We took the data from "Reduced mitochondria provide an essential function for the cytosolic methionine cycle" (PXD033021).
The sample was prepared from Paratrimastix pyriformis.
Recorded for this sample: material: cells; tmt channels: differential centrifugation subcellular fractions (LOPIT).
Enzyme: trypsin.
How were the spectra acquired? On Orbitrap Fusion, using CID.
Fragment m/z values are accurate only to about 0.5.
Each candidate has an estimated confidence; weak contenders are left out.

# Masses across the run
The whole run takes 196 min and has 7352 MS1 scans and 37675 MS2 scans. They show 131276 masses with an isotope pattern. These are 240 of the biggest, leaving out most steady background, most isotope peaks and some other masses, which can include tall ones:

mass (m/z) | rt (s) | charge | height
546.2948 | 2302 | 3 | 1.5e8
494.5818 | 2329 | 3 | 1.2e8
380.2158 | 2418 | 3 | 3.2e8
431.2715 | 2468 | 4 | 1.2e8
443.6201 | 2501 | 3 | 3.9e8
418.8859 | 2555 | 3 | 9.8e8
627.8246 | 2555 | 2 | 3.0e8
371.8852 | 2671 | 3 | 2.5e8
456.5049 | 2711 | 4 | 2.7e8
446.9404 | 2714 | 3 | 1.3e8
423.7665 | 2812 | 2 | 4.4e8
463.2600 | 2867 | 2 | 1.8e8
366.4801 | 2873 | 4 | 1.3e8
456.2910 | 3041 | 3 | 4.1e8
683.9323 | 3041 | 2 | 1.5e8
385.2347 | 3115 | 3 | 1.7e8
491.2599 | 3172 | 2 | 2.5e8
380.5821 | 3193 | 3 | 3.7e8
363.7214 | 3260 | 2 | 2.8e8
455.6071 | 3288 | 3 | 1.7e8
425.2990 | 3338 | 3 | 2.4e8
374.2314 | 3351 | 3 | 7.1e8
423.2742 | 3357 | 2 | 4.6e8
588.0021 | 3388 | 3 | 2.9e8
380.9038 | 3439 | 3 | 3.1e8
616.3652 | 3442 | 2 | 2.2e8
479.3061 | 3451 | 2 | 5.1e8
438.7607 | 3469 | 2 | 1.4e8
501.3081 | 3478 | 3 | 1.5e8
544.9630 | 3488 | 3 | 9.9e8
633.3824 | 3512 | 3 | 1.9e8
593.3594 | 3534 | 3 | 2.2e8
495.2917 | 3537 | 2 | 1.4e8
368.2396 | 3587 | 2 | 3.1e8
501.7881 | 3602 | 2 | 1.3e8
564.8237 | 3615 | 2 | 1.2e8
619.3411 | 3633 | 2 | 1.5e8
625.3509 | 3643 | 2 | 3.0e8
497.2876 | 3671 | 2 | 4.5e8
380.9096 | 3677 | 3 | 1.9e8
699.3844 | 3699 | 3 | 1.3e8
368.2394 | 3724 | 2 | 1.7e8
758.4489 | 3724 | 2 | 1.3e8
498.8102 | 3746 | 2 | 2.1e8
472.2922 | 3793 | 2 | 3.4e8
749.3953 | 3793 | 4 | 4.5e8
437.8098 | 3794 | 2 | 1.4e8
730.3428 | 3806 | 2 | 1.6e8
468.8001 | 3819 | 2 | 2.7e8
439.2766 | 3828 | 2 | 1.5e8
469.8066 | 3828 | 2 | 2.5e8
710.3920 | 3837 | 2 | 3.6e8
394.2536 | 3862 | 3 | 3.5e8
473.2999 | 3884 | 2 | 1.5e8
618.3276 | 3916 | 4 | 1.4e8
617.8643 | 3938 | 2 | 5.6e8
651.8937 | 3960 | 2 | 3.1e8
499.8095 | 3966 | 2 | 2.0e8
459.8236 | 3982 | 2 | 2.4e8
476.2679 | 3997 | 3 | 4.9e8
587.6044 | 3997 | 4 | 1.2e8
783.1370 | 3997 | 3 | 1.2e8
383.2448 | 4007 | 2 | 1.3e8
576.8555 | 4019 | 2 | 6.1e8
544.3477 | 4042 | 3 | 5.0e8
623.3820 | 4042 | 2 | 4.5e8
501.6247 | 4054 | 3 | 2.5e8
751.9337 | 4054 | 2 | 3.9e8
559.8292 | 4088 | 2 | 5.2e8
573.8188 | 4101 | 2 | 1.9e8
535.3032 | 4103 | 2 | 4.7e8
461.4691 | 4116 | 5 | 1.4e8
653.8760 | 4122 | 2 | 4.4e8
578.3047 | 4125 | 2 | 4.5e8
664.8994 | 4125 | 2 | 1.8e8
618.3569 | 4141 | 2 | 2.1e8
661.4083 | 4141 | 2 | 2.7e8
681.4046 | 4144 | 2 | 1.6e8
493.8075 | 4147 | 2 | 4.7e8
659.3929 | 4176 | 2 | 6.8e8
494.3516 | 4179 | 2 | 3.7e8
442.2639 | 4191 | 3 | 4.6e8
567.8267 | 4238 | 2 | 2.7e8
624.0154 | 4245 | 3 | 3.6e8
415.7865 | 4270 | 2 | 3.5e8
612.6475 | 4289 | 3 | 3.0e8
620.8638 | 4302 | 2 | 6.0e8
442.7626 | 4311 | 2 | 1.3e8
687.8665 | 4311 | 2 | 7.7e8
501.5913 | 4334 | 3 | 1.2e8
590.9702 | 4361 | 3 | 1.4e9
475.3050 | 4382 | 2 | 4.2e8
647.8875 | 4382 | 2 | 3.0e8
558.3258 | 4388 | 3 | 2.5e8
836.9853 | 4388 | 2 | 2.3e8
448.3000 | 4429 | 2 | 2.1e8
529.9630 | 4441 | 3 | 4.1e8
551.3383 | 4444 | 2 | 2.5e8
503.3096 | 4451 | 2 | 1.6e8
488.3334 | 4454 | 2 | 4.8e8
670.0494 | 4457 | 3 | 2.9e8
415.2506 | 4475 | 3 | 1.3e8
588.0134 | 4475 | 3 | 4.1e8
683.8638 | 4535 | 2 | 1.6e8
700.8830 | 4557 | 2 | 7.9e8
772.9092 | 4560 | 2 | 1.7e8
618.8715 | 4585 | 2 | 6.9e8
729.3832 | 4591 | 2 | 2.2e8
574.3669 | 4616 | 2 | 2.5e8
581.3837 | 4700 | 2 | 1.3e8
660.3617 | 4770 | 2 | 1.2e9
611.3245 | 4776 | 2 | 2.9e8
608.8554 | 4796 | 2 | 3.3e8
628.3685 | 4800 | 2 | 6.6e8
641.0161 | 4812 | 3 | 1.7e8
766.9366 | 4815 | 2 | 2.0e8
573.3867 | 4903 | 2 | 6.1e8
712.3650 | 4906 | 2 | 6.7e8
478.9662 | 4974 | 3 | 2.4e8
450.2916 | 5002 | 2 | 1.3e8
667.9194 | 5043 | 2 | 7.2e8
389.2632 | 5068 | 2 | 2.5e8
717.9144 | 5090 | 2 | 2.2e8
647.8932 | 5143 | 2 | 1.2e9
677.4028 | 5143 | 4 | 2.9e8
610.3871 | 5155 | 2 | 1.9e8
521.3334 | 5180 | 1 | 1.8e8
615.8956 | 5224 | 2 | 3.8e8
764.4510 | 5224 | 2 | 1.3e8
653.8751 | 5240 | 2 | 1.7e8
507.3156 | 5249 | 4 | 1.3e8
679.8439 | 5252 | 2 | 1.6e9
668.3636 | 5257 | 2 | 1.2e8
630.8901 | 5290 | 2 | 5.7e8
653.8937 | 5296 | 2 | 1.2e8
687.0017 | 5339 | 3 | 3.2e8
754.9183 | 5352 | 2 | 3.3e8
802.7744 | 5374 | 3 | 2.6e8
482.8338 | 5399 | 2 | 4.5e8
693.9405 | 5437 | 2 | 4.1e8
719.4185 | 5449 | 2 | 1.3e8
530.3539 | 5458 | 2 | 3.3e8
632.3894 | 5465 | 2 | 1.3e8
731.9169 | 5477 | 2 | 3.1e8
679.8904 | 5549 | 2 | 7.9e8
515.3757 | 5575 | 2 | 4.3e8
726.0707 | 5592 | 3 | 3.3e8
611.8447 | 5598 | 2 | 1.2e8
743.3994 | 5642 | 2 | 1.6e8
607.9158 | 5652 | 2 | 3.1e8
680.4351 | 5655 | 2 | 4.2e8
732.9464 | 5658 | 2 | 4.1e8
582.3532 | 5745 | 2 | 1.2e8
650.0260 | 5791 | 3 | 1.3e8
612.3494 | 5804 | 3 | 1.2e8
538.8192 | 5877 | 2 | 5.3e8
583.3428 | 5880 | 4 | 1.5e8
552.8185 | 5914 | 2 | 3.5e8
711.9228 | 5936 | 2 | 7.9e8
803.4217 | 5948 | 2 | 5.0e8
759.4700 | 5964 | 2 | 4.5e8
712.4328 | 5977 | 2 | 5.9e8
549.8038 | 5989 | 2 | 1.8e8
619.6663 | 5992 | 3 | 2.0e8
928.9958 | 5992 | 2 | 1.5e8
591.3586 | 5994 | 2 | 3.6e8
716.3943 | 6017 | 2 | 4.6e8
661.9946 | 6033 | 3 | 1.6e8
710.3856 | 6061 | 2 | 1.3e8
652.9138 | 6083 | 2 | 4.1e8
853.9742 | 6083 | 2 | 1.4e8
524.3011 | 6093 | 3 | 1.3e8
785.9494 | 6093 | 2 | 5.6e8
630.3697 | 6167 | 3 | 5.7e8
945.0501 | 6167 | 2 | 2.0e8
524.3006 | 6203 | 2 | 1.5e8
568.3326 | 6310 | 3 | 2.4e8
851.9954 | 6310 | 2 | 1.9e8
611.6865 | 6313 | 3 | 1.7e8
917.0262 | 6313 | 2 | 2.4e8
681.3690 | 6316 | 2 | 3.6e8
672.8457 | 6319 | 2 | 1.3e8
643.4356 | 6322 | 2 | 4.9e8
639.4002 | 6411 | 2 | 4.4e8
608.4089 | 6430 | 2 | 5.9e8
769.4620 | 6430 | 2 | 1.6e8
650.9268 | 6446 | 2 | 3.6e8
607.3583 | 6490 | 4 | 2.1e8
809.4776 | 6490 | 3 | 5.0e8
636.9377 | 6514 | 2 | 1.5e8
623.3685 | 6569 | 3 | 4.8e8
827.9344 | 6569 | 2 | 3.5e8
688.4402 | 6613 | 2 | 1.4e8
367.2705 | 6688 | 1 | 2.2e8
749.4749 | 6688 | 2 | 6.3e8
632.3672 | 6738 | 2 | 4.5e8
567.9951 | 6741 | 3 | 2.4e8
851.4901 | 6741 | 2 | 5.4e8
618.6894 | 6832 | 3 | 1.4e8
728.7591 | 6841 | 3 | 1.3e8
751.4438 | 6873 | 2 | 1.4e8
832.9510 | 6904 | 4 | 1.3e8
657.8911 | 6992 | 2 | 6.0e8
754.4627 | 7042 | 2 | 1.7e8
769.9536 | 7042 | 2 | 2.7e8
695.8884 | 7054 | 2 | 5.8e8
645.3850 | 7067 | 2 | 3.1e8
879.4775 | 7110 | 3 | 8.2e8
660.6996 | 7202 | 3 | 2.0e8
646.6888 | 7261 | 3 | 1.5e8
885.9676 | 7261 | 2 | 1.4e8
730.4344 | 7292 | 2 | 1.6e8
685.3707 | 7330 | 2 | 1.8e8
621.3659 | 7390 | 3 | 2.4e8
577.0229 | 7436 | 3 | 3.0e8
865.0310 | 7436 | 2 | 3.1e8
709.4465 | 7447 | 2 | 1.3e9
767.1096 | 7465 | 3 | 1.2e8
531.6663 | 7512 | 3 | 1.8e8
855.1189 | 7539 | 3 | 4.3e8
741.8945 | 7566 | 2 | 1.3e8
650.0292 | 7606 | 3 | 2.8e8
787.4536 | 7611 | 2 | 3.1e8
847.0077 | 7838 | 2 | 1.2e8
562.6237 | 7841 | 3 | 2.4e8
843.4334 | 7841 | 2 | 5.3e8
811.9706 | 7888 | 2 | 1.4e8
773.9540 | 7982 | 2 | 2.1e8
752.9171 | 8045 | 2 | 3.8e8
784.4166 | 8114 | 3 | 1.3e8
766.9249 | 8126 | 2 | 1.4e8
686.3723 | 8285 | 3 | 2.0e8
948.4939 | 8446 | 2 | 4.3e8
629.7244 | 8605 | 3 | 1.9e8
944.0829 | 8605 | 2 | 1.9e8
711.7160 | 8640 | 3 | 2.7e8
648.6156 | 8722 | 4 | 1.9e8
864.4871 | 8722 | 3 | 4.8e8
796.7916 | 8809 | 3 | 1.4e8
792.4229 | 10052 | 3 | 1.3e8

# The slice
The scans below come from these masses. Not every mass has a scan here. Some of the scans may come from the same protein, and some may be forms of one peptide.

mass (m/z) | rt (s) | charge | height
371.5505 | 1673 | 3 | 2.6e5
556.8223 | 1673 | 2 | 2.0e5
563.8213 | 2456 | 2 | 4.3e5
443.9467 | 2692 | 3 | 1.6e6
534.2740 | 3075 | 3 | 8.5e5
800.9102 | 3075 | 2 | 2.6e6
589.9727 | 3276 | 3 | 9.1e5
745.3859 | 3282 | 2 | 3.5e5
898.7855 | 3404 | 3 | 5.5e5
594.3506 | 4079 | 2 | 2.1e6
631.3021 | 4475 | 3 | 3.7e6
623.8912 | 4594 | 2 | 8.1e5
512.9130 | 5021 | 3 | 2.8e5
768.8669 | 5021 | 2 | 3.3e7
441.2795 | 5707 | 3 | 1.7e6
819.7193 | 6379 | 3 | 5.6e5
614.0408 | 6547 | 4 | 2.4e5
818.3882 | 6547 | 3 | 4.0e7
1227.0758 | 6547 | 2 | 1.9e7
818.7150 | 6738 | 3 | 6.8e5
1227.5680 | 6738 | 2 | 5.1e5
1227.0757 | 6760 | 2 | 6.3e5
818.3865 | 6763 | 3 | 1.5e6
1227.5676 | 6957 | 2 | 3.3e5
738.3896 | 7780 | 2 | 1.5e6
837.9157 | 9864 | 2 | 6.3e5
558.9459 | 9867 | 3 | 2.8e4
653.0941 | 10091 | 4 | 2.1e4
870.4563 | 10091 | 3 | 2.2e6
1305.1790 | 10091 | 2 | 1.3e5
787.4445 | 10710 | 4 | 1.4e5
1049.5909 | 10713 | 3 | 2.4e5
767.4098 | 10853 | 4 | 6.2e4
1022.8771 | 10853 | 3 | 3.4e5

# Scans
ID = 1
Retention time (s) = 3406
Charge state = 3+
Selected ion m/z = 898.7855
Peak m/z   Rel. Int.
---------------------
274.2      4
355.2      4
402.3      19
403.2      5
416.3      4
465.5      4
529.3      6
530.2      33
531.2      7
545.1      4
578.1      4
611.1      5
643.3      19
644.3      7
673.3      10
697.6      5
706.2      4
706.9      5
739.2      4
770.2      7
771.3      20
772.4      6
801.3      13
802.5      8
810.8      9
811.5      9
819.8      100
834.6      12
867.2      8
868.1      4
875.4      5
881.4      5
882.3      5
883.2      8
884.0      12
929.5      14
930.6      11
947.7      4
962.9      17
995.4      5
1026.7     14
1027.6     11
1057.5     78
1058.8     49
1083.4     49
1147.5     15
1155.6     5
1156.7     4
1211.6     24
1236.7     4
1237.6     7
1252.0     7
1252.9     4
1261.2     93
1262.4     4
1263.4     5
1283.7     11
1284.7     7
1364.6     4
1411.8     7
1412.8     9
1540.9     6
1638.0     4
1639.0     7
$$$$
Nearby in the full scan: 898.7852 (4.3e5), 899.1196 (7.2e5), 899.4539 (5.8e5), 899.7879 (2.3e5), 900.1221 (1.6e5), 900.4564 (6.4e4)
Leading candidate: (tmt)-ADEQQQQPEQQQQQQLQQVR
Confidence: 99%
Source protein: Pentatricopeptide repeat domain-containing protein 1 (PAPYR_2893, A0ABQ8UNC0)
Peak assignments: y2 (274.2), y3 (402.3), y4 (530.2), y5 (643.3), y6 (771.3), y9 (1155.6), y12 (1540.9), y13 (1638.0), y13 2+ (819.8), y14 2+ (883.2), y15 2+ (947.7), b2 (416.3), b3 (545.1), b4 (673.3), b5 (801.3), b6 (929.5), b7 (1057.5), b12 2+ (834.6), b14 2+ (962.9), b15 2+ (1026.7), b16 2+ (1083.4), b17 2+ (1147.5), y7-H2O (881.4), y13-H2O 2+ or y13-NH3 2+ (810.8), y10 or b9 (1283.7), y3 13C (403.2), y4 13C (531.2), y5 13C (644.3), y6 13C (772.4), b5 13C (802.5), y9 13C (1156.7)

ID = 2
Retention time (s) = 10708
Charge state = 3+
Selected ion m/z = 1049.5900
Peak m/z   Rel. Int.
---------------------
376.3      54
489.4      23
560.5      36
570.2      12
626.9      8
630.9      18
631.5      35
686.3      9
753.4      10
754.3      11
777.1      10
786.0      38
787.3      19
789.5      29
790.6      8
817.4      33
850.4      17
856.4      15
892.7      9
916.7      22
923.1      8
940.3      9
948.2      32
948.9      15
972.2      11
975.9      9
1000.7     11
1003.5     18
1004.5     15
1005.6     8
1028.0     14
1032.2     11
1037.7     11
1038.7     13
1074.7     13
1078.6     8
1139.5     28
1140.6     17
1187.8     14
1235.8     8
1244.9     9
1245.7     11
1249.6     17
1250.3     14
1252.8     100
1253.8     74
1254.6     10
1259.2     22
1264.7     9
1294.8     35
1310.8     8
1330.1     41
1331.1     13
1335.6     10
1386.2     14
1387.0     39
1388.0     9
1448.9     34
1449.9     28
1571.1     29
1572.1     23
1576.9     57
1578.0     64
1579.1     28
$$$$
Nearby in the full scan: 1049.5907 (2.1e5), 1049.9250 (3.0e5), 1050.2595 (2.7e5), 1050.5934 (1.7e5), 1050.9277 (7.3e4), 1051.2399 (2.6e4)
Leading candidate: (tmt)-LLGLDDPADLPVGAPAGTGLADAWAAIK(tmt)
Confidence: 99%
Source protein: Histone deacetylase 6 (PAPYR_8410, A0ABQ8UAP2)
Peak assignments: y1 (376.3), y2 (489.4), y3 (560.5), y4 (631.5), y5 (817.4), y7 (1003.5), y8 (1074.7), y9 (1187.8), y10 (1244.9), y14 (1571.1), y14 2+ (786.0), y16 2+ (850.4), y18 2+ (948.2), b6 (856.4), b9 (1139.5), b10 (1252.8), b12 (1448.9), b14 (1576.9), b26 2+ (1330.1), b27 2+ (1386.2), b17-H2O 2+ (892.7), y7 13C (1004.5), b9 13C (1140.6), b10 13C (1253.8), b12 13C (1449.9), y14 13C (1572.1), b14 13C (1578.0)

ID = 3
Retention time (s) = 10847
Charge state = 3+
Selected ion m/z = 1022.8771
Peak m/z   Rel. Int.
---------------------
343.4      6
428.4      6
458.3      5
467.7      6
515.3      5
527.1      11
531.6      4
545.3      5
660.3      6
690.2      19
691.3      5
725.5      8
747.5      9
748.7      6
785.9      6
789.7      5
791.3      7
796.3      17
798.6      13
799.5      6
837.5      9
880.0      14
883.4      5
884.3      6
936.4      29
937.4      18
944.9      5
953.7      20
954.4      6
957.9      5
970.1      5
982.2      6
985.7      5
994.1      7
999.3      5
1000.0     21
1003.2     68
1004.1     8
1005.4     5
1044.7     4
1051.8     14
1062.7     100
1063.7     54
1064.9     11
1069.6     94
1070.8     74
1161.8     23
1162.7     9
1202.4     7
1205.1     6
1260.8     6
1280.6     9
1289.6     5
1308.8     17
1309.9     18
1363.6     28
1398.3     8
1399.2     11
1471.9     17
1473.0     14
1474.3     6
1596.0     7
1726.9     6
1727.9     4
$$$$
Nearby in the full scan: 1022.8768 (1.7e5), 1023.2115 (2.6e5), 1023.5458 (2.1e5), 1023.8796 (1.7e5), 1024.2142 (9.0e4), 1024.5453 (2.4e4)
Leading candidate: (tmt)-DIGPLASSVPDTGGVYFVPAFSGLFAPR
Confidence: 99%
Source protein: glycerol kinase (PAPYR_1216, A0ABQ8UWV7)
Peak assignments: y3 (343.4), y7 (747.5), y10 (1062.7), y11 (1161.8), y12 (1308.8), y13 (1471.9), y14 2+ (785.9), y19 2+ (1000.0), b2 (458.3), b3 (515.3), b5 (725.5), b9 (1069.6), b15 (1596.0), b15 2+ (798.6), b16 2+ (880.0), b17 2+ (953.7), b18 2+ (1003.2), b26 2+ (1398.3), y10-H2O (1044.7), b15-H2O 2+ (789.7), b19 2+ or b9-H2O (1051.8), y10 13C (1063.7), b9 13C (1070.8), y11 13C (1162.7), y13 13C (1473.0)

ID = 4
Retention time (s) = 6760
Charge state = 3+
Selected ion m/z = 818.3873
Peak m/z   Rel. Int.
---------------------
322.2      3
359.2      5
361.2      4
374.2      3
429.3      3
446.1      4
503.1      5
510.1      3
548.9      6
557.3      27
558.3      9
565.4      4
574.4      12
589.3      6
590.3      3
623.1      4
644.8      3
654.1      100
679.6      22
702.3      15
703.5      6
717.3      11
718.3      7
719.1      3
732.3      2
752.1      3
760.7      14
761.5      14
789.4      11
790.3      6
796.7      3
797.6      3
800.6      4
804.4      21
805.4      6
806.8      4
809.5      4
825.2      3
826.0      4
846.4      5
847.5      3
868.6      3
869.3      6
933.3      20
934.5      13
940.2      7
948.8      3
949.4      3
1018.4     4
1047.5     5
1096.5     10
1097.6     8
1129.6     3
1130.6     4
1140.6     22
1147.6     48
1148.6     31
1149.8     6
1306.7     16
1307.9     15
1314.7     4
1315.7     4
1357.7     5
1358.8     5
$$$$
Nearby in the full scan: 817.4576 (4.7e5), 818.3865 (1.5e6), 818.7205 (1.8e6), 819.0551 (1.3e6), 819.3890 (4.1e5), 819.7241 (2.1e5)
Leading candidate: (tmt)-QAC(cam)LSGDGEPLYESC(cam)PVWR
Confidence: 99%
Source protein: CRE-TAG-53 protein (PAPYR_2922, A0ABQ8UND7)
Peak assignments: y2 (361.2), y4 (557.3), y5 (717.3), y5 2+ (359.2), y6 (804.4), y7 (933.3), y8 (1096.5), y10 (1306.7), y10 2+ (654.1), b2 (429.3), b3 (589.3), b4 (702.3), b5 (789.4), b6 (846.4), b8 (1018.4), b9 (1147.6), b9 2+ (574.4), b11 (1357.7), b11 2+ (679.6), b12 2+ (760.7), y4 13C (558.3), b5 13C (790.3), y6 13C (805.4), b6 13C (847.5), y7 13C (934.5), y8 13C (1097.6), b9 13C (1148.6), y10 13C (1307.9), b11 13C (1358.8)

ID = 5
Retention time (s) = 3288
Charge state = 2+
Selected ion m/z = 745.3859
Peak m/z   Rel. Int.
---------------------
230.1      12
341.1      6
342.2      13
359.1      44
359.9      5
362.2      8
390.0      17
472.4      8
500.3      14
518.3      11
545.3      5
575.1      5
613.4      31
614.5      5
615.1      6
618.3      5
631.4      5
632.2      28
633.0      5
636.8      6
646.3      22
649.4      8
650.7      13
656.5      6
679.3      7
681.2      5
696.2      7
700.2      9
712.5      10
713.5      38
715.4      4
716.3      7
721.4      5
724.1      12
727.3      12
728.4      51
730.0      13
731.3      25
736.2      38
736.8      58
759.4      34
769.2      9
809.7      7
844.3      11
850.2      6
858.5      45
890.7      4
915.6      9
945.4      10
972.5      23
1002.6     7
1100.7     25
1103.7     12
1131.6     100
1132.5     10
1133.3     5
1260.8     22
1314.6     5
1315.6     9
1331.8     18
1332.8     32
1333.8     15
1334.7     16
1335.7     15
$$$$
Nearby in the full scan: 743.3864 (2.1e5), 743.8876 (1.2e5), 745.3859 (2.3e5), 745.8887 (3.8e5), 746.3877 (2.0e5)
Leading candidate: (tmt)-C(cam)QGALVSGEPSR
Confidence: 99%
Source protein: Leucine rich repeat family protein (PAPYR_1796, A0ABQ8UTL3)
Peak assignments: y3 (359.1), y5 (545.3), y6 (632.2), y7 (731.3), y8 (844.3), y9 (915.6), y10 (972.5), y11 (1100.7), b1 (390.0), b2 (518.3), b3 (575.1), b4 (646.3), b5 (759.4), b6 (858.5), b7 (945.4), b8 (1002.6), b9 (1131.6), b11 (1315.6), y3-H2O (341.1), y3-NH3 (342.2), b2-H2O (500.3), a1 (362.2), a4 (618.3), parent-H2O 2+ (736.2), y6 13C (633.0), b9 13C (1132.5)

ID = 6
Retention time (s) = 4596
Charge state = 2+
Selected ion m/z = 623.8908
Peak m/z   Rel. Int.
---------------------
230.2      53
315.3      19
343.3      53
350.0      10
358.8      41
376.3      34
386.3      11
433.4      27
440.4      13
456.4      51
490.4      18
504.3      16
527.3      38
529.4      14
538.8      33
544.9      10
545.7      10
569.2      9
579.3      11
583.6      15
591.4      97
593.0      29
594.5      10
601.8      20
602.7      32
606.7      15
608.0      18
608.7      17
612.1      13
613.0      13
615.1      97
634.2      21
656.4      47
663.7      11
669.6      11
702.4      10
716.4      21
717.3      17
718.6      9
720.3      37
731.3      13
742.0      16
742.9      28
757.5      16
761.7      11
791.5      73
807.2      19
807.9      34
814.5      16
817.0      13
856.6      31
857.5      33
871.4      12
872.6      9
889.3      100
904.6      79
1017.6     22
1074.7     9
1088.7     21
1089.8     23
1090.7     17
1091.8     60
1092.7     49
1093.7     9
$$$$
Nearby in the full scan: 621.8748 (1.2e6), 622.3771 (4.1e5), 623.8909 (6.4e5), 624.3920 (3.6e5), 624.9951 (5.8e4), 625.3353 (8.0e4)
Leading candidate: (tmt)-LLAESQK(tmt)
Confidence: 99%
Source protein: Pentatricopeptide repeat domain-containing protein 1 (PAPYR_2893, A0ABQ8UNC0)
Peak assignments: y1 (376.3), y2 (504.3), y3 (591.4), y4 (720.3), y5 (791.5), y6 (904.6), b1 (343.3), b2 (456.4), b3 (527.3), b4 (656.4), y4-H2O (702.4), a1 (315.3), parent-H2O 2+ (615.1)

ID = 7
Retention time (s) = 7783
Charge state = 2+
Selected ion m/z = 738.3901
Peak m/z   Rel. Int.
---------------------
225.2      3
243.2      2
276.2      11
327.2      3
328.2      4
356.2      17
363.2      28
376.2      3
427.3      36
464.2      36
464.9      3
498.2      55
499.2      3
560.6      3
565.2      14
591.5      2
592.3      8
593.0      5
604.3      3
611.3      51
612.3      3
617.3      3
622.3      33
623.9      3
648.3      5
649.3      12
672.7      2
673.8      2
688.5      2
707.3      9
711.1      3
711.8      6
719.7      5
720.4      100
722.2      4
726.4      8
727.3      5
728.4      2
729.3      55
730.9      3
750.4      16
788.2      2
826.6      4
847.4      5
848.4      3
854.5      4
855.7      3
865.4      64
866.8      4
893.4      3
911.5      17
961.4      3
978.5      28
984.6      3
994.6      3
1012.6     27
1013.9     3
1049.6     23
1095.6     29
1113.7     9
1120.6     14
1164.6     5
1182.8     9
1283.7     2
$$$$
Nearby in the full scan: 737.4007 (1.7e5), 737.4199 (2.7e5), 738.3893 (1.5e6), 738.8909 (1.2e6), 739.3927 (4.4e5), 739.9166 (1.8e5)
Leading candidate: (ac)-SLIAAIDQGTTSTR
Confidence: 99%
Source protein: glycerol kinase (PAPYR_1216, A0ABQ8UWV7)
Peak assignments: y2 (276.2), y3 (363.2), y4 (464.2), y5 (565.2), y6 (622.3), y7 (750.4), y8 (865.4), y9 (978.5), y10 (1049.6), y11 (1120.6), b2 (243.2), b3 (356.2), b4 (427.3), b5 (498.2), b6 (611.3), b7 (726.4), b8 (854.5), b9 (911.5), b10 (1012.6), b11 (1113.7), y6-H2O (604.3), y8-H2O (847.4), y9-NH3 (961.4), b2-H2O (225.2), b9-H2O (893.4), b10-H2O (994.6), b11-H2O (1095.6), b13-H2O (1283.7), a3 (328.2), a10 (984.6), parent-H2O 2+ (729.3), b5 13C (499.2), b6 13C (612.3), b7 13C (727.3)

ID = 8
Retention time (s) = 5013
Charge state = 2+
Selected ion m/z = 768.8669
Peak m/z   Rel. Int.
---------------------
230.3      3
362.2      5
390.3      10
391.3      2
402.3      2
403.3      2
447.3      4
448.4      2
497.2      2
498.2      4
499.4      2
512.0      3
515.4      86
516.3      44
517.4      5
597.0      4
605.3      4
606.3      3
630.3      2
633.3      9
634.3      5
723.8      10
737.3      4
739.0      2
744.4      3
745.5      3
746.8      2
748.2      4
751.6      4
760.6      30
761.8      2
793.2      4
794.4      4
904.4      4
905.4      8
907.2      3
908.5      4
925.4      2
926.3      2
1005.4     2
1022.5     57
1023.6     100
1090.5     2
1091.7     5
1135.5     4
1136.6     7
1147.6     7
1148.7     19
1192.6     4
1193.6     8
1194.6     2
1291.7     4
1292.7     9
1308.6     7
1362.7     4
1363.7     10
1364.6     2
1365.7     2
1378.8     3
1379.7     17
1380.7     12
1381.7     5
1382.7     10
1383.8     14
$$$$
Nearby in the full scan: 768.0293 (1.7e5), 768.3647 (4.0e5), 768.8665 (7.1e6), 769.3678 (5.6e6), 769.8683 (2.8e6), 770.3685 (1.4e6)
Leading candidate: (tmt)-C(cam)GWC(cam)NDLGVAR
Confidence: 99%
Source protein: CRE-TAG-53 protein (PAPYR_2922, A0ABQ8UND7)
Peak assignments: y4 (402.3), y5 (515.4), y7 (744.4), y8 (904.4), y9 (1090.5), y10 (1147.6), b1 (390.3), b2 (447.3), b3 (633.3), b4 (793.2), b6 (1022.5), b7 (1135.5), b8 (1192.6), b9 (1291.7), b10 (1362.7), b6-NH3 (1005.4), a1 (362.2), a3 (605.3), b1 13C (391.3), b2 13C (448.4), b3 13C (634.3)

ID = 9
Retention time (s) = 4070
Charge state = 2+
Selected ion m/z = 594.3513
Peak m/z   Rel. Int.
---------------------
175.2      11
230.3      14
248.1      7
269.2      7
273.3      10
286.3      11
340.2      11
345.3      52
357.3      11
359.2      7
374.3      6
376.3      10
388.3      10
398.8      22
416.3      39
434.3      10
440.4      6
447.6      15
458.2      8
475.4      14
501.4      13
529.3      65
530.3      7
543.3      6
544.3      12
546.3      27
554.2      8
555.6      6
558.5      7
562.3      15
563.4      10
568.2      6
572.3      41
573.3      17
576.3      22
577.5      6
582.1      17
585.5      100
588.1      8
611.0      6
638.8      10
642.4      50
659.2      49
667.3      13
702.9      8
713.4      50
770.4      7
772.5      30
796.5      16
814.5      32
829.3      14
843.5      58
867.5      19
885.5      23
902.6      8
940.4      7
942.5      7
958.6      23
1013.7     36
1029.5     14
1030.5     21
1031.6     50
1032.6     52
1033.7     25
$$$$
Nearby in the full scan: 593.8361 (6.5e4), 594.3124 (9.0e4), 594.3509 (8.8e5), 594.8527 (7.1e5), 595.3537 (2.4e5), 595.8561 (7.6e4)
Leading candidate: (tmt)-DAILATAQR
Confidence: 99%
Source protein: Ubiquitin carboxyl-terminal hydrolase (PAPYR_2297, A0ABQ8UQ16)
Peak assignments: y1 (175.2), y3 (374.3), y4 (475.4), y5 (546.3), y7 (772.5), y8 (843.5), b1 (345.3), b2 (416.3), b3 (529.3), b4 (642.4), b5 (713.4), b6 (814.5), b7 (885.5), b8 (1013.7), y4-NH3 (458.2), b6-H2O (796.5), b7-H2O (867.5), a2 (388.3), a3 (501.4), parent-H2O 2+ (585.5), b3 13C (530.3)

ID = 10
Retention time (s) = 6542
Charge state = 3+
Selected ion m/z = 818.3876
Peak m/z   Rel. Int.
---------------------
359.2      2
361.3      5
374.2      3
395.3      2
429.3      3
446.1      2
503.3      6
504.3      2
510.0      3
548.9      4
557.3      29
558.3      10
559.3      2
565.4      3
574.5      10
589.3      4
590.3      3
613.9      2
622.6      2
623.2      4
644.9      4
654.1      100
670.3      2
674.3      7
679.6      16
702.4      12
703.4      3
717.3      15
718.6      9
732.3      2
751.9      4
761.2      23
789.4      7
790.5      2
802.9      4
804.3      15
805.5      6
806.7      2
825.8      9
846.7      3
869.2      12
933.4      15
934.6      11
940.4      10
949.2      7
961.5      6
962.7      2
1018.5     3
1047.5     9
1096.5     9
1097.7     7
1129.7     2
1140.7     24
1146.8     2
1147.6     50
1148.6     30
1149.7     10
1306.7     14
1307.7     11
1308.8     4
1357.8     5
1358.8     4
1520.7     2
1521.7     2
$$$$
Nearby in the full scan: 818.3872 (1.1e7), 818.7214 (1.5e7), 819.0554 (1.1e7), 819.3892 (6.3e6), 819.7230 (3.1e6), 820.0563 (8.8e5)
The same precursor as scan 4, but 4 min earlier. Recurring here: scan 4's y2, y4, y5, y6, y7, y8, y10 and y10 2+.
Leading candidate: (tmt)-QAC(cam)LSGDGEPLYESC(cam)PVWR
Confidence: 99%
Source protein: CRE-TAG-53 protein (PAPYR_2922, A0ABQ8UND7)
Peak assignments: y2 (361.3), y4 (557.3), y5 (717.3), y6 (804.3), y7 (933.4), y8 (1096.5), y8 2+ (548.9), y10 (1306.7), y10 2+ (654.1), y11 2+ (718.6), b2 (429.3), b3 (589.3), b4 (702.4), b5 (789.4), b7 (961.5), b8 (1018.5), b9 (1147.6), b9 2+ (574.5), b11 (1357.8), b11 2+ (679.6), b12 (1520.7), b12 2+ (761.2), b13 2+ (825.8), b14 2+ (869.2), b17 2+ (1047.5), y10-H2O 2+ (644.9), b11-H2O 2+ (670.3), b12-H2O 2+ (751.9), b15-H2O 2+ or b15-NH3 2+ (940.4), y4 13C (558.3), b4 13C (703.4), b5 13C (790.5), y6 13C (805.5), y7 13C (934.6), b7 13C (962.7), y8 13C (1097.7), b9 13C (1148.6), y10 13C (1307.7), b11 13C (1358.8), b12 13C (1521.7)

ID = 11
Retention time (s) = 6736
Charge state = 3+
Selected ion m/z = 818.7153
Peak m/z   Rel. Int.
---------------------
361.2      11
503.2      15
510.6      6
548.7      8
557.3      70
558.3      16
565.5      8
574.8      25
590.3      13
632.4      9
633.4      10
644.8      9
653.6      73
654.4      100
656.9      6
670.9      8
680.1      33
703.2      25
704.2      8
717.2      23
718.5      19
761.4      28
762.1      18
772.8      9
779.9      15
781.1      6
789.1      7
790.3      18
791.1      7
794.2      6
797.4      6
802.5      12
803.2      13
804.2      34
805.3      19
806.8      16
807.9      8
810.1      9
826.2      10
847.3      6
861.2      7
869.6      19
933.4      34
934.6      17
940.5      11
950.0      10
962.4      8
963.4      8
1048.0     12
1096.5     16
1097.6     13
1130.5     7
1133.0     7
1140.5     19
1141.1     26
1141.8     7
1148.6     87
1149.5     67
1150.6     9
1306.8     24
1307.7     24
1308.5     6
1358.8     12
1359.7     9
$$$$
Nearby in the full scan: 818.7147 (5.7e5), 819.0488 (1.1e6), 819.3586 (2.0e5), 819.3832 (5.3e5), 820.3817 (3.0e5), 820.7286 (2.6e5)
Compared with scan 10, the neutral mass is about 0.98 Da heavier. Recurring here: that scan's b14 2+, y2, y4, y5, y7, y8, y10 and y10 2+.
Leading candidate: (tmt)-Q(deam)AC(cam)LSGDGEPLYESC(cam)PVWR
Confidence: 99%
Source protein: CRE-TAG-53 protein (PAPYR_2922, A0ABQ8UND7)
Peak assignments: y2 (361.2), y4 (557.3), y5 (717.2), y7 (933.4), y8 (1096.5), y10 (1306.8), y10 2+ (653.6), b3 (590.3), b4 (703.2), b5 (790.3), b6 (847.3), b7 (962.4), b9 (1148.6), b9 2+ (574.8), b11 2+ (680.1), b12 2+ (761.4), b13 2+ (826.2), b14 2+ (869.6), b18 2+ (1140.5), b9-H2O (1130.5), b11-H2O 2+ (670.9), b15-H2O 2+ (940.5), y6 or y13 2+ (804.2), y4 13C (558.3), b4 13C (704.2), y7 13C (934.6), y8 13C (1097.6), b9 13C (1149.5), y10 13C (1307.7)

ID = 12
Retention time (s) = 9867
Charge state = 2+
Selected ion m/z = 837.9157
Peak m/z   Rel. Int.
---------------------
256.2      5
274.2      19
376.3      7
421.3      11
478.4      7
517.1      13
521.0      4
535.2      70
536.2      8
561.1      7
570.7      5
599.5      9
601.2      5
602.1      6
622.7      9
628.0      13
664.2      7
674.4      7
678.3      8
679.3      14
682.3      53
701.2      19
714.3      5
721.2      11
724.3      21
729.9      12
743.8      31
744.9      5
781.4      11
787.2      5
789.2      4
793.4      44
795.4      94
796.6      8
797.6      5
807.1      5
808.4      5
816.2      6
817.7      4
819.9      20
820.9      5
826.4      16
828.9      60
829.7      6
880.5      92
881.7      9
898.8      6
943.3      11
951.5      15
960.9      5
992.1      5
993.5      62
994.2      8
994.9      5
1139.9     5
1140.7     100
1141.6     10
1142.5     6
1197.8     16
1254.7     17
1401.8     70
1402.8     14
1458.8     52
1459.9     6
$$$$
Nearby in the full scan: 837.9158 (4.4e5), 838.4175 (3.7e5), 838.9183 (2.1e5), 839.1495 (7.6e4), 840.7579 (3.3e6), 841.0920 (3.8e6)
Leading candidate: (tmt)-DDTYGVLFGGFGPT
Confidence: 99%
Source protein: CRE-TAG-53 protein (PAPYR_2922, A0ABQ8UND7)
Peak assignments: y3 (274.2), y4 (421.3), y5 (478.4), y6 (535.2), y7 (682.3), y8 (795.4), y10 (951.5), b4 (724.3), b5 (781.4), b6 (880.5), b7 (993.5), b8 (1140.7), b10 (1254.7), b11 (1401.8), b12 (1458.8), y3-H2O (256.2), parent-H2O 2+ (828.9), y6 13C (536.2), b8 13C (1141.6), b11 13C (1402.8), b12 13C (1459.9)

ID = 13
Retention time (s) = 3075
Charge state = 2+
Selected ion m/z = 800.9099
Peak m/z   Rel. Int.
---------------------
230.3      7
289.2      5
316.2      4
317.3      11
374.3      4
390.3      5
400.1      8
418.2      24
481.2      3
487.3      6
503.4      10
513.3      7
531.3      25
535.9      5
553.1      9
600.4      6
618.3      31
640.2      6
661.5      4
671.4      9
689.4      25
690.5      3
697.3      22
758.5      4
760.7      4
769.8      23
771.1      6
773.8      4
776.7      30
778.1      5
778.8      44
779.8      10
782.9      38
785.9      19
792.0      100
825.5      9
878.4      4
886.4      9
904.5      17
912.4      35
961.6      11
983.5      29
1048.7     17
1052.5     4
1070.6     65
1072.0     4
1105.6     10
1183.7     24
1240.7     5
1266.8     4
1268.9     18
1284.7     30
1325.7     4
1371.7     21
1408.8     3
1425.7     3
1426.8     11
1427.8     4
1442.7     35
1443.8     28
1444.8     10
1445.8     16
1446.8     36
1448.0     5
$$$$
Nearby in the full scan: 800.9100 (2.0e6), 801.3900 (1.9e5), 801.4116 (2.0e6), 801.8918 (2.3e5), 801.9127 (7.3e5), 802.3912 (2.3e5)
Leading candidate: (tmt)-STLSASQGSGYGTR
Confidence: 99%
Source protein: CRE-TAG-53 protein (PAPYR_2922, A0ABQ8UND7)
Peak assignments: y5 (553.1), y6 (640.2), y7 (697.3), y8 (825.5), y9 (912.4), y10 (983.5), y11 (1070.6), y11 2+ (535.9), y12 (1183.7), y13 (1284.7), b1 (317.3), b2 (418.2), b3 (531.3), b4 (618.3), b5 (689.4), b6 (776.7), b7 (904.5), b8 (961.6), b9 (1048.7), b10 (1105.6), b11 (1268.9), b12 (1325.7), b13 (1426.8), y3-NH3 (316.2), y11-H2O (1052.5), y13-H2O (1266.8), b2-H2O (400.1), b3-H2O (513.3), b4-H2O (600.4), b5-H2O (671.4), b6-H2O (758.5), b7-H2O (886.4), b13-H2O (1408.8), a1 (289.2), a2 (390.3), a3 (503.4), a5 (661.5), a11 (1240.7), parent-H2O 2+ (792.0), b5 13C (690.5), b13 13C (1427.8)

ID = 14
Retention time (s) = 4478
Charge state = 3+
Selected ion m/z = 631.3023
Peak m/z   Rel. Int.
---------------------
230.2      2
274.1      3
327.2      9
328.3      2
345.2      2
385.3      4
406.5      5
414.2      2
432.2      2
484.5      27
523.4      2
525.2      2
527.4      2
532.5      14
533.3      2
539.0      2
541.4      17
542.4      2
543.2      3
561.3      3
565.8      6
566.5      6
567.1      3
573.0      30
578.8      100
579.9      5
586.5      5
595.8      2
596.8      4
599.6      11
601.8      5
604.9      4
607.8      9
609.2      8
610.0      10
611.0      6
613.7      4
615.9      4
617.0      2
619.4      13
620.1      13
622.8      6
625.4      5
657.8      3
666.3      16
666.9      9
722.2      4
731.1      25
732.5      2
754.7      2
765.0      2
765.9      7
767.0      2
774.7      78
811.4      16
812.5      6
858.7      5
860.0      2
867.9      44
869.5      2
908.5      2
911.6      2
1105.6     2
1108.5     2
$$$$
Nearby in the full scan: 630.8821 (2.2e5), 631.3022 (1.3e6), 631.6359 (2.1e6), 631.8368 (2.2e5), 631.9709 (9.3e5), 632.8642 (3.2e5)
Leading candidate: ASWSENSYRPDDVPLR
Confidence: 99%
Source protein: CRE-TAG-53 protein (PAPYR_2922, A0ABQ8UND7)
Peak assignments: y3 (385.3), y4 (484.5), y5 (599.6), y7 (811.4), y11 2+ (666.3), y12 2+ (731.1), y13 2+ (774.7), y14 2+ (867.9), y14 3+ (578.8), y15 3+ (607.8), b3 (345.2), b4 (432.2), b5 (561.3), b9 2+ (541.4), y14-H2O 3+ (573.0), b3-H2O (327.2), b9-H2O 2+ (532.5), y7 13C (812.5)

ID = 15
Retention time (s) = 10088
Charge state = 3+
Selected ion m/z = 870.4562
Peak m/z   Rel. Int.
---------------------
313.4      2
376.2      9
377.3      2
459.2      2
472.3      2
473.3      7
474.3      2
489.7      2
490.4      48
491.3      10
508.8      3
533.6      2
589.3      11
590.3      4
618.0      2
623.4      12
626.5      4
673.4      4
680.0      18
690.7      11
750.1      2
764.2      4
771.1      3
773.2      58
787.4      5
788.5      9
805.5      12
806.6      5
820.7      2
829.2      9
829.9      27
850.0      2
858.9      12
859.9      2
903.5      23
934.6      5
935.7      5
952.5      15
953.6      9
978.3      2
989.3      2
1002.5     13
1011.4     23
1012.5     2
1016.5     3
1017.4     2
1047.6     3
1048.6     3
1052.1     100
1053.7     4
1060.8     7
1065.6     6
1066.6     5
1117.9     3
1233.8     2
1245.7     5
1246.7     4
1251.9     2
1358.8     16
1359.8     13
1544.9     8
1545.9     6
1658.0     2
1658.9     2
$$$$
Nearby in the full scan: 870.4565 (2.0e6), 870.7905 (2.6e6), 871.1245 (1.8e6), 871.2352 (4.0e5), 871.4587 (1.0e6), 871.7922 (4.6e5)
Leading candidate: (tmt)-ADGSLDDLNDLWLFDTVNK(tmt)
Confidence: 99%
Source protein: CRE-TAG-53 protein (PAPYR_2922, A0ABQ8UND7)
Peak assignments: y1 (376.2), y2 (490.4), y3 (589.3), y4 (690.7), y5 (805.5), y6 (952.5), y7 (1065.6), y8 (1251.9), y8 2+ (626.5), b3 (473.3), b5 (673.4), b7 (903.5), b8 (1016.5), b10 (1245.7), b10 2+ (623.4), b11 (1358.8), b11 2+ (680.0), b12 (1544.9), b12 2+ (773.2), b13 (1658.0), b13 2+ (829.2), b16 2+ (1011.4), b18 2+ (1117.9), y6-H2O (934.6), y6-NH3 (935.7), y7-H2O (1047.6), y7-NH3 (1048.6), b16-H2O 2+ or b16-NH3 2+ (1002.5), y1 13C (377.3), b3 13C (474.3), y2 13C (491.3), y3 13C (590.3), y5 13C (806.6), y6 13C (953.6), b8 13C (1017.4), b10 13C (1246.7), b11 13C (1359.8), b12 13C (1545.9), b13 13C (1658.9)

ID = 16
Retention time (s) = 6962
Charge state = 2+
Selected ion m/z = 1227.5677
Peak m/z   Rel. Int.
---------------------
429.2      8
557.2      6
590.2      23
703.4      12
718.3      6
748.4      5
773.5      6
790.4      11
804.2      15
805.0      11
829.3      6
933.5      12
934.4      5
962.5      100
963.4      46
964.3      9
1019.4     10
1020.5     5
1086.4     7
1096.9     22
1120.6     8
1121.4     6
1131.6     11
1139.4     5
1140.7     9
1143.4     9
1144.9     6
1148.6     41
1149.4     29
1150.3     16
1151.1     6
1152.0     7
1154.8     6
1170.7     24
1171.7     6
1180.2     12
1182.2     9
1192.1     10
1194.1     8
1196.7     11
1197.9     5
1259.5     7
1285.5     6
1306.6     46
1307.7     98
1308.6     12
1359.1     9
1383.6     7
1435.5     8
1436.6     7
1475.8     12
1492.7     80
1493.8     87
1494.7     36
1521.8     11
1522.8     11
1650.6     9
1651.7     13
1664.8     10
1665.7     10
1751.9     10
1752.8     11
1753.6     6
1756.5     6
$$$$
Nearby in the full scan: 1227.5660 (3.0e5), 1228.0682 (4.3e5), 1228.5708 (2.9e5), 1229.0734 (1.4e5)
The same neutral mass as scan 11, at another charge, but 4 min later. Recurring here: scan 11's b3, b4, b5, b7, b9, y4, y7 and y10.
Leading candidate: (tmt)-Q(deam)AC(cam)LSGDGEPLYESC(cam)PVWR
Confidence: 95%
Source protein: CRE-TAG-53 protein (PAPYR_2922, A0ABQ8UND7)
Peak assignments: y4 (557.2), y7 (933.5), y10 (1306.6), y11 (1435.5), y11 2+ (718.3), y12 (1492.7), y14 (1664.8), y15 (1751.9), b3 (590.2), b4 (703.4), b5 (790.4), b7 (962.5), b8 (1019.4), b9 (1148.6), b12 (1521.8), b13 (1650.6), y12-NH3 (1475.8), b5-NH3 (773.5), b6-H2O (829.3), b9-NH3 (1131.6), a9 (1120.6), y6 or y13 2+ (804.2), b7 13C (963.4), b8 13C (1020.5), b9 13C (1149.4), y11 13C (1436.6), b12 13C (1522.8), y14 13C (1665.7), y15 13C (1752.8)

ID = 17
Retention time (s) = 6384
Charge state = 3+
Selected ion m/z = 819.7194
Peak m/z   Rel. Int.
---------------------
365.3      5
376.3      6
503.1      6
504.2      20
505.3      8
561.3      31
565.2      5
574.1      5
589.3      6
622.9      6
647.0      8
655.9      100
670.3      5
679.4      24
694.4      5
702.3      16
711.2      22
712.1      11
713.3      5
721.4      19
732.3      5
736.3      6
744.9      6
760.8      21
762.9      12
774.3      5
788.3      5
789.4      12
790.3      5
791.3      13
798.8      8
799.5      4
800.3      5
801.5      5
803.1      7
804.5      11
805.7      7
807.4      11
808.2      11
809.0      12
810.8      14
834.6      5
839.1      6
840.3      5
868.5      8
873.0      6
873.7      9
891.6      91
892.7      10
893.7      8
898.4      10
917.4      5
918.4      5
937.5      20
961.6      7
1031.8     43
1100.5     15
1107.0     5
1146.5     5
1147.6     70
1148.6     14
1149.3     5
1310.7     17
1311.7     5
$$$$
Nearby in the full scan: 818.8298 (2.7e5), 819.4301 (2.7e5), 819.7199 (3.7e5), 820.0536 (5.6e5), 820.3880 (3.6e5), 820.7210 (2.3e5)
Compared with scan 10, the neutral mass is about 4.00 Da heavier. Shared peaks include that scan's b3, b5, b7, b9, b11 2+ and b12 2+. Moved by the same mass: that scan's y2 to 365.3, y4 to 561.3, y5 to 721.4, y7 to 937.5, y8 to 1100.5.
Leading candidate: (tmt)-QAC(cam)LSGDGEPLYESC(cam)PVW(kyn)R
Confidence: 85%
Not ruled out: another sequence or form, 15%
Source protein: CRE-TAG-53 protein (PAPYR_2922, A0ABQ8UND7)
Peak assignments: y2 (365.3), y4 (561.3), y5 (721.4), y7 (937.5), y8 (1100.5), y10 (1310.7), y10 2+ (655.9), b3 (589.3), b5 (789.4), b7 (961.6), b9 (1147.6), b10 2+ (622.9), b11 2+ (679.4), b12 2+ (760.8), y6-NH3 (791.3), b11-H2O 2+ (670.3), b9 13C (1148.6), y10 13C (1311.7)

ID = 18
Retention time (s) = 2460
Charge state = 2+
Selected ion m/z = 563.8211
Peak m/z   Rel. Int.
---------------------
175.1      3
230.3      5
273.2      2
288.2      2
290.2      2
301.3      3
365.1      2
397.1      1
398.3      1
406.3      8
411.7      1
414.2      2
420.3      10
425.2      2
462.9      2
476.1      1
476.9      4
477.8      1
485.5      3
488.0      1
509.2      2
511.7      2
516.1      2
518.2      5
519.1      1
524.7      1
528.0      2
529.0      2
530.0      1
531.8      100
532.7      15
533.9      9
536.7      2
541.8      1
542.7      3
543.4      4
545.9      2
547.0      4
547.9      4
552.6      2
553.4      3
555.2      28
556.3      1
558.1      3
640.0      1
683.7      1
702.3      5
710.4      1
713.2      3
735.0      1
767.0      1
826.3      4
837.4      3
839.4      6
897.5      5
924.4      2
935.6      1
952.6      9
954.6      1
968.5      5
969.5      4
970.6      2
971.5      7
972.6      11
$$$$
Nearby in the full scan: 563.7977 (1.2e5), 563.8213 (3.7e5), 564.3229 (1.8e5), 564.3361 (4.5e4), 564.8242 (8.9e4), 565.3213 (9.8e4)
Leading candidate: (tmt)-ALC(cam)QHLR
Confidence: 99%
Source protein: Pentatricopeptide repeat domain-containing protein 1 (PAPYR_2893, A0ABQ8UNC0)
Peak assignments: y1 (175.1), y4 (553.4), y5 (713.2), y6 (826.3), b4 (702.3), b5 (839.4), b5 2+ (420.3), b6 (952.6)

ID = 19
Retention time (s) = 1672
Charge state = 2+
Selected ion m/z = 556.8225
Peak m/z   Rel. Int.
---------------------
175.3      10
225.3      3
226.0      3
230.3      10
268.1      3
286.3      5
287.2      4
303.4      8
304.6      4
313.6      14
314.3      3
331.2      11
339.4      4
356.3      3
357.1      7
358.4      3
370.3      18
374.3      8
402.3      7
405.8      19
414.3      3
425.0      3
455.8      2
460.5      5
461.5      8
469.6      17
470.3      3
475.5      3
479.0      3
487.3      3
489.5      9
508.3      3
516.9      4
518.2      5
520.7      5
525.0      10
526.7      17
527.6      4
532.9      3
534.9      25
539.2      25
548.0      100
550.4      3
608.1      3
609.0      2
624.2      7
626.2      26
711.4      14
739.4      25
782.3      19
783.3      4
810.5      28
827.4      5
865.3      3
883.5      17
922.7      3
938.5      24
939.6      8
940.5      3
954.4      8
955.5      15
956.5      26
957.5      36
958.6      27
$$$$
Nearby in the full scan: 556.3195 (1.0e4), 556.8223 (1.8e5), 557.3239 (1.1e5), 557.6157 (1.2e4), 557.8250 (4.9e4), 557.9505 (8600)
Leading candidate: (tmt)-TASHLAQR
Confidence: 99%
Source protein: glycerol kinase (PAPYR_1216, A0ABQ8UWV7)
Peak assignments: y1 (175.3), y4 (487.3), y5 (624.2), y6 (711.4), y7 (782.3), b1 (331.2), b2 (402.3), b3 (489.5), b4 (626.2), b5 (739.4), b5 2+ (370.3), b6 (810.5), b6 2+ (405.8), b7 (938.5), y4-NH3 (470.3), y2 or a1 (303.4), y3 or a2 (374.3), parent-H2O 2+ (548.0), y7 13C (783.3), b7 13C (939.6)

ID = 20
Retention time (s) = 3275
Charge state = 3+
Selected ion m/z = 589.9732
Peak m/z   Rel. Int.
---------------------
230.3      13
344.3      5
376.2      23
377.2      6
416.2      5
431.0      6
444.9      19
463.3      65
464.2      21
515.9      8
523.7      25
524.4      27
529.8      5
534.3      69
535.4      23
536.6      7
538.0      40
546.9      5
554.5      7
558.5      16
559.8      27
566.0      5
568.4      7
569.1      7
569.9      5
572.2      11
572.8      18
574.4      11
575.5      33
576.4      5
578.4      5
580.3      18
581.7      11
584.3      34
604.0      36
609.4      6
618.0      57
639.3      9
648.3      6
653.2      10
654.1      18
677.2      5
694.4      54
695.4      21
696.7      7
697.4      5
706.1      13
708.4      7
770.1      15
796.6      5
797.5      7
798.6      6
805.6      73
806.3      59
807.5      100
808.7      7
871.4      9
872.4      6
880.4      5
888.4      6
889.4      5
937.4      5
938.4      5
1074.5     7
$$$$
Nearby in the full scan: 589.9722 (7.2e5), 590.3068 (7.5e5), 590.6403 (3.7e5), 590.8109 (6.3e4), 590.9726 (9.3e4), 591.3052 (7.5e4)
Leading candidate: (tmt)-RSPTC(cam)GWC(cam)ASK(tmt)
Confidence: 99%
Source protein: CRE-TAG-53 protein (PAPYR_2922, A0ABQ8UND7)
Peak assignments: y1 (376.2), y2 (463.3), y3 (534.3), y4 (694.4), y5 (880.4), y6 (937.4), y9 2+ (648.3), b5 2+ (416.2), b6 (888.4), b6 2+ (444.9), b7 (1074.5), b7 2+ (538.0), b8 2+ (618.0), b10 2+ (696.7), y9-H2O 2+ (639.3), b6-NH3 (871.4), b9 2+ or b4-H2O (653.2), parent-H2O 3+ (584.3), y1 13C (377.2), y2 13C (464.2), y3 13C (535.4), y4 13C (695.4), b6-NH3 13C (872.4)

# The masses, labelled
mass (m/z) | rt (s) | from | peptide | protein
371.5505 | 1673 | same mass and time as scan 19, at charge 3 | (tmt)-TASHLAQR | glycerol kinase (A0ABQ8UWV7)
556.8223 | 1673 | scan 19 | (tmt)-TASHLAQR | glycerol kinase (A0ABQ8UWV7)
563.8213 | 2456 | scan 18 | (tmt)-ALC(cam)QHLR | Pentatricopeptide repeat domain-containing protein 1 (A0ABQ8UNC0)
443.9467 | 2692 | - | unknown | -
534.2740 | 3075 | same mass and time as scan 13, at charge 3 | (tmt)-STLSASQGSGYGTR | CRE-TAG-53 protein (A0ABQ8UND7)
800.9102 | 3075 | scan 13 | (tmt)-STLSASQGSGYGTR | CRE-TAG-53 protein (A0ABQ8UND7)
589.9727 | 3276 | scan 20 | (tmt)-RSPTC(cam)GWC(cam)ASK(tmt) | CRE-TAG-53 protein (A0ABQ8UND7)
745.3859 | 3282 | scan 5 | (tmt)-C(cam)QGALVSGEPSR | Leucine rich repeat family protein (A0ABQ8UTL3)
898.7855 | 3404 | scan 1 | (tmt)-ADEQQQQPEQQQQQQLQQVR | Pentatricopeptide repeat domain-containing protein 1 (A0ABQ8UNC0)
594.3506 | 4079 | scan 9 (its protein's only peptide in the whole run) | (tmt)-DAILATAQR | Ubiquitin carboxyl-terminal hydrolase (A0ABQ8UQ16) (rests on one peptide)
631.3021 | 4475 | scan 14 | ASWSENSYRPDDVPLR | CRE-TAG-53 protein (A0ABQ8UND7)
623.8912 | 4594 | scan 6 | (tmt)-LLAESQK(tmt) | Pentatricopeptide repeat domain-containing protein 1 (A0ABQ8UNC0)
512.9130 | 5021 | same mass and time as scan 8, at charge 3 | (tmt)-C(cam)GWC(cam)NDLGVAR | CRE-TAG-53 protein (A0ABQ8UND7)
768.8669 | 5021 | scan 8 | (tmt)-C(cam)GWC(cam)NDLGVAR | CRE-TAG-53 protein (A0ABQ8UND7)
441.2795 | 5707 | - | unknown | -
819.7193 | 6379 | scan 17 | (tmt)-QAC(cam)LSGDGEPLYESC(cam)PVW(kyn)R | CRE-TAG-53 protein (A0ABQ8UND7)
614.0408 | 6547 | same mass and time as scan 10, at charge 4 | (tmt)-QAC(cam)LSGDGEPLYESC(cam)PVWR | CRE-TAG-53 protein (A0ABQ8UND7)
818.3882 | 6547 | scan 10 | (tmt)-QAC(cam)LSGDGEPLYESC(cam)PVWR | CRE-TAG-53 protein (A0ABQ8UND7)
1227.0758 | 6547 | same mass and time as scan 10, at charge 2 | (tmt)-QAC(cam)LSGDGEPLYESC(cam)PVWR | CRE-TAG-53 protein (A0ABQ8UND7)
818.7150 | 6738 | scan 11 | (tmt)-Q(deam)AC(cam)LSGDGEPLYESC(cam)PVWR | CRE-TAG-53 protein (A0ABQ8UND7)
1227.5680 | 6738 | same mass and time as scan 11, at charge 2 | (tmt)-Q(deam)AC(cam)LSGDGEPLYESC(cam)PVWR | CRE-TAG-53 protein (A0ABQ8UND7)
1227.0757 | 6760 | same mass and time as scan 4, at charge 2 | (tmt)-QAC(cam)LSGDGEPLYESC(cam)PVWR | CRE-TAG-53 protein (A0ABQ8UND7)
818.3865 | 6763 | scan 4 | (tmt)-QAC(cam)LSGDGEPLYESC(cam)PVWR | CRE-TAG-53 protein (A0ABQ8UND7)
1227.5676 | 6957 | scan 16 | (tmt)-Q(deam)AC(cam)LSGDGEPLYESC(cam)PVWR | CRE-TAG-53 protein (A0ABQ8UND7)
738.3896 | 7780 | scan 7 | (ac)-SLIAAIDQGTTSTR | glycerol kinase (A0ABQ8UWV7)
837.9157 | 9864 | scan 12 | (tmt)-DDTYGVLFGGFGPT | CRE-TAG-53 protein (A0ABQ8UND7)
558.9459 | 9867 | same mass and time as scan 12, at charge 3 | (tmt)-DDTYGVLFGGFGPT | CRE-TAG-53 protein (A0ABQ8UND7)
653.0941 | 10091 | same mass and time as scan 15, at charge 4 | (tmt)-ADGSLDDLNDLWLFDTVNK(tmt) | CRE-TAG-53 protein (A0ABQ8UND7)
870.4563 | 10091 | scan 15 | (tmt)-ADGSLDDLNDLWLFDTVNK(tmt) | CRE-TAG-53 protein (A0ABQ8UND7)
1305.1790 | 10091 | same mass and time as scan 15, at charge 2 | (tmt)-ADGSLDDLNDLWLFDTVNK(tmt) | CRE-TAG-53 protein (A0ABQ8UND7)
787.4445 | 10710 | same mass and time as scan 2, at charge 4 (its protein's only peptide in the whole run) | (tmt)-LLGLDDPADLPVGAPAGTGLADAWAAIK(tmt) | Histone deacetylase 6 (A0ABQ8UAP2) (rests on one peptide)
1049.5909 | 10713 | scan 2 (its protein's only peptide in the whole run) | (tmt)-LLGLDDPADLPVGAPAGTGLADAWAAIK(tmt) | Histone deacetylase 6 (A0ABQ8UAP2) (rests on one peptide)
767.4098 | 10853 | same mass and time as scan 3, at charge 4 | (tmt)-DIGPLASSVPDTGGVYFVPAFSGLFAPR | glycerol kinase (A0ABQ8UWV7)
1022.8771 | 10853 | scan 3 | (tmt)-DIGPLASSVPDTGGVYFVPAFSGLFAPR | glycerol kinase (A0ABQ8UWV7)

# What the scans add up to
- Scans 1, 6 and 18: 3 peptides of Pentatricopeptide repeat domain-containing protein 1 (PAPYR_2893, A0ABQ8UNC0). These scans cover residues 265-271, 286-305 and 339-345 of its 391 residues.
- Scans 3, 7 and 19: 3 peptides of glycerol kinase (PAPYR_1216, A0ABQ8UWV7). These scans cover residues 2-15, 332-359 and 468-475 of its 527 residues.
- Scans 4, 8, 10, 11, 12, 13, 14, 15, 16, 17 and 20: 7 peptides of CRE-TAG-53 protein (PAPYR_2922, A0ABQ8UND7). These scans cover residues 44-76, 242-257, 354-383, 570-580 and 652-665 of its 665 residues.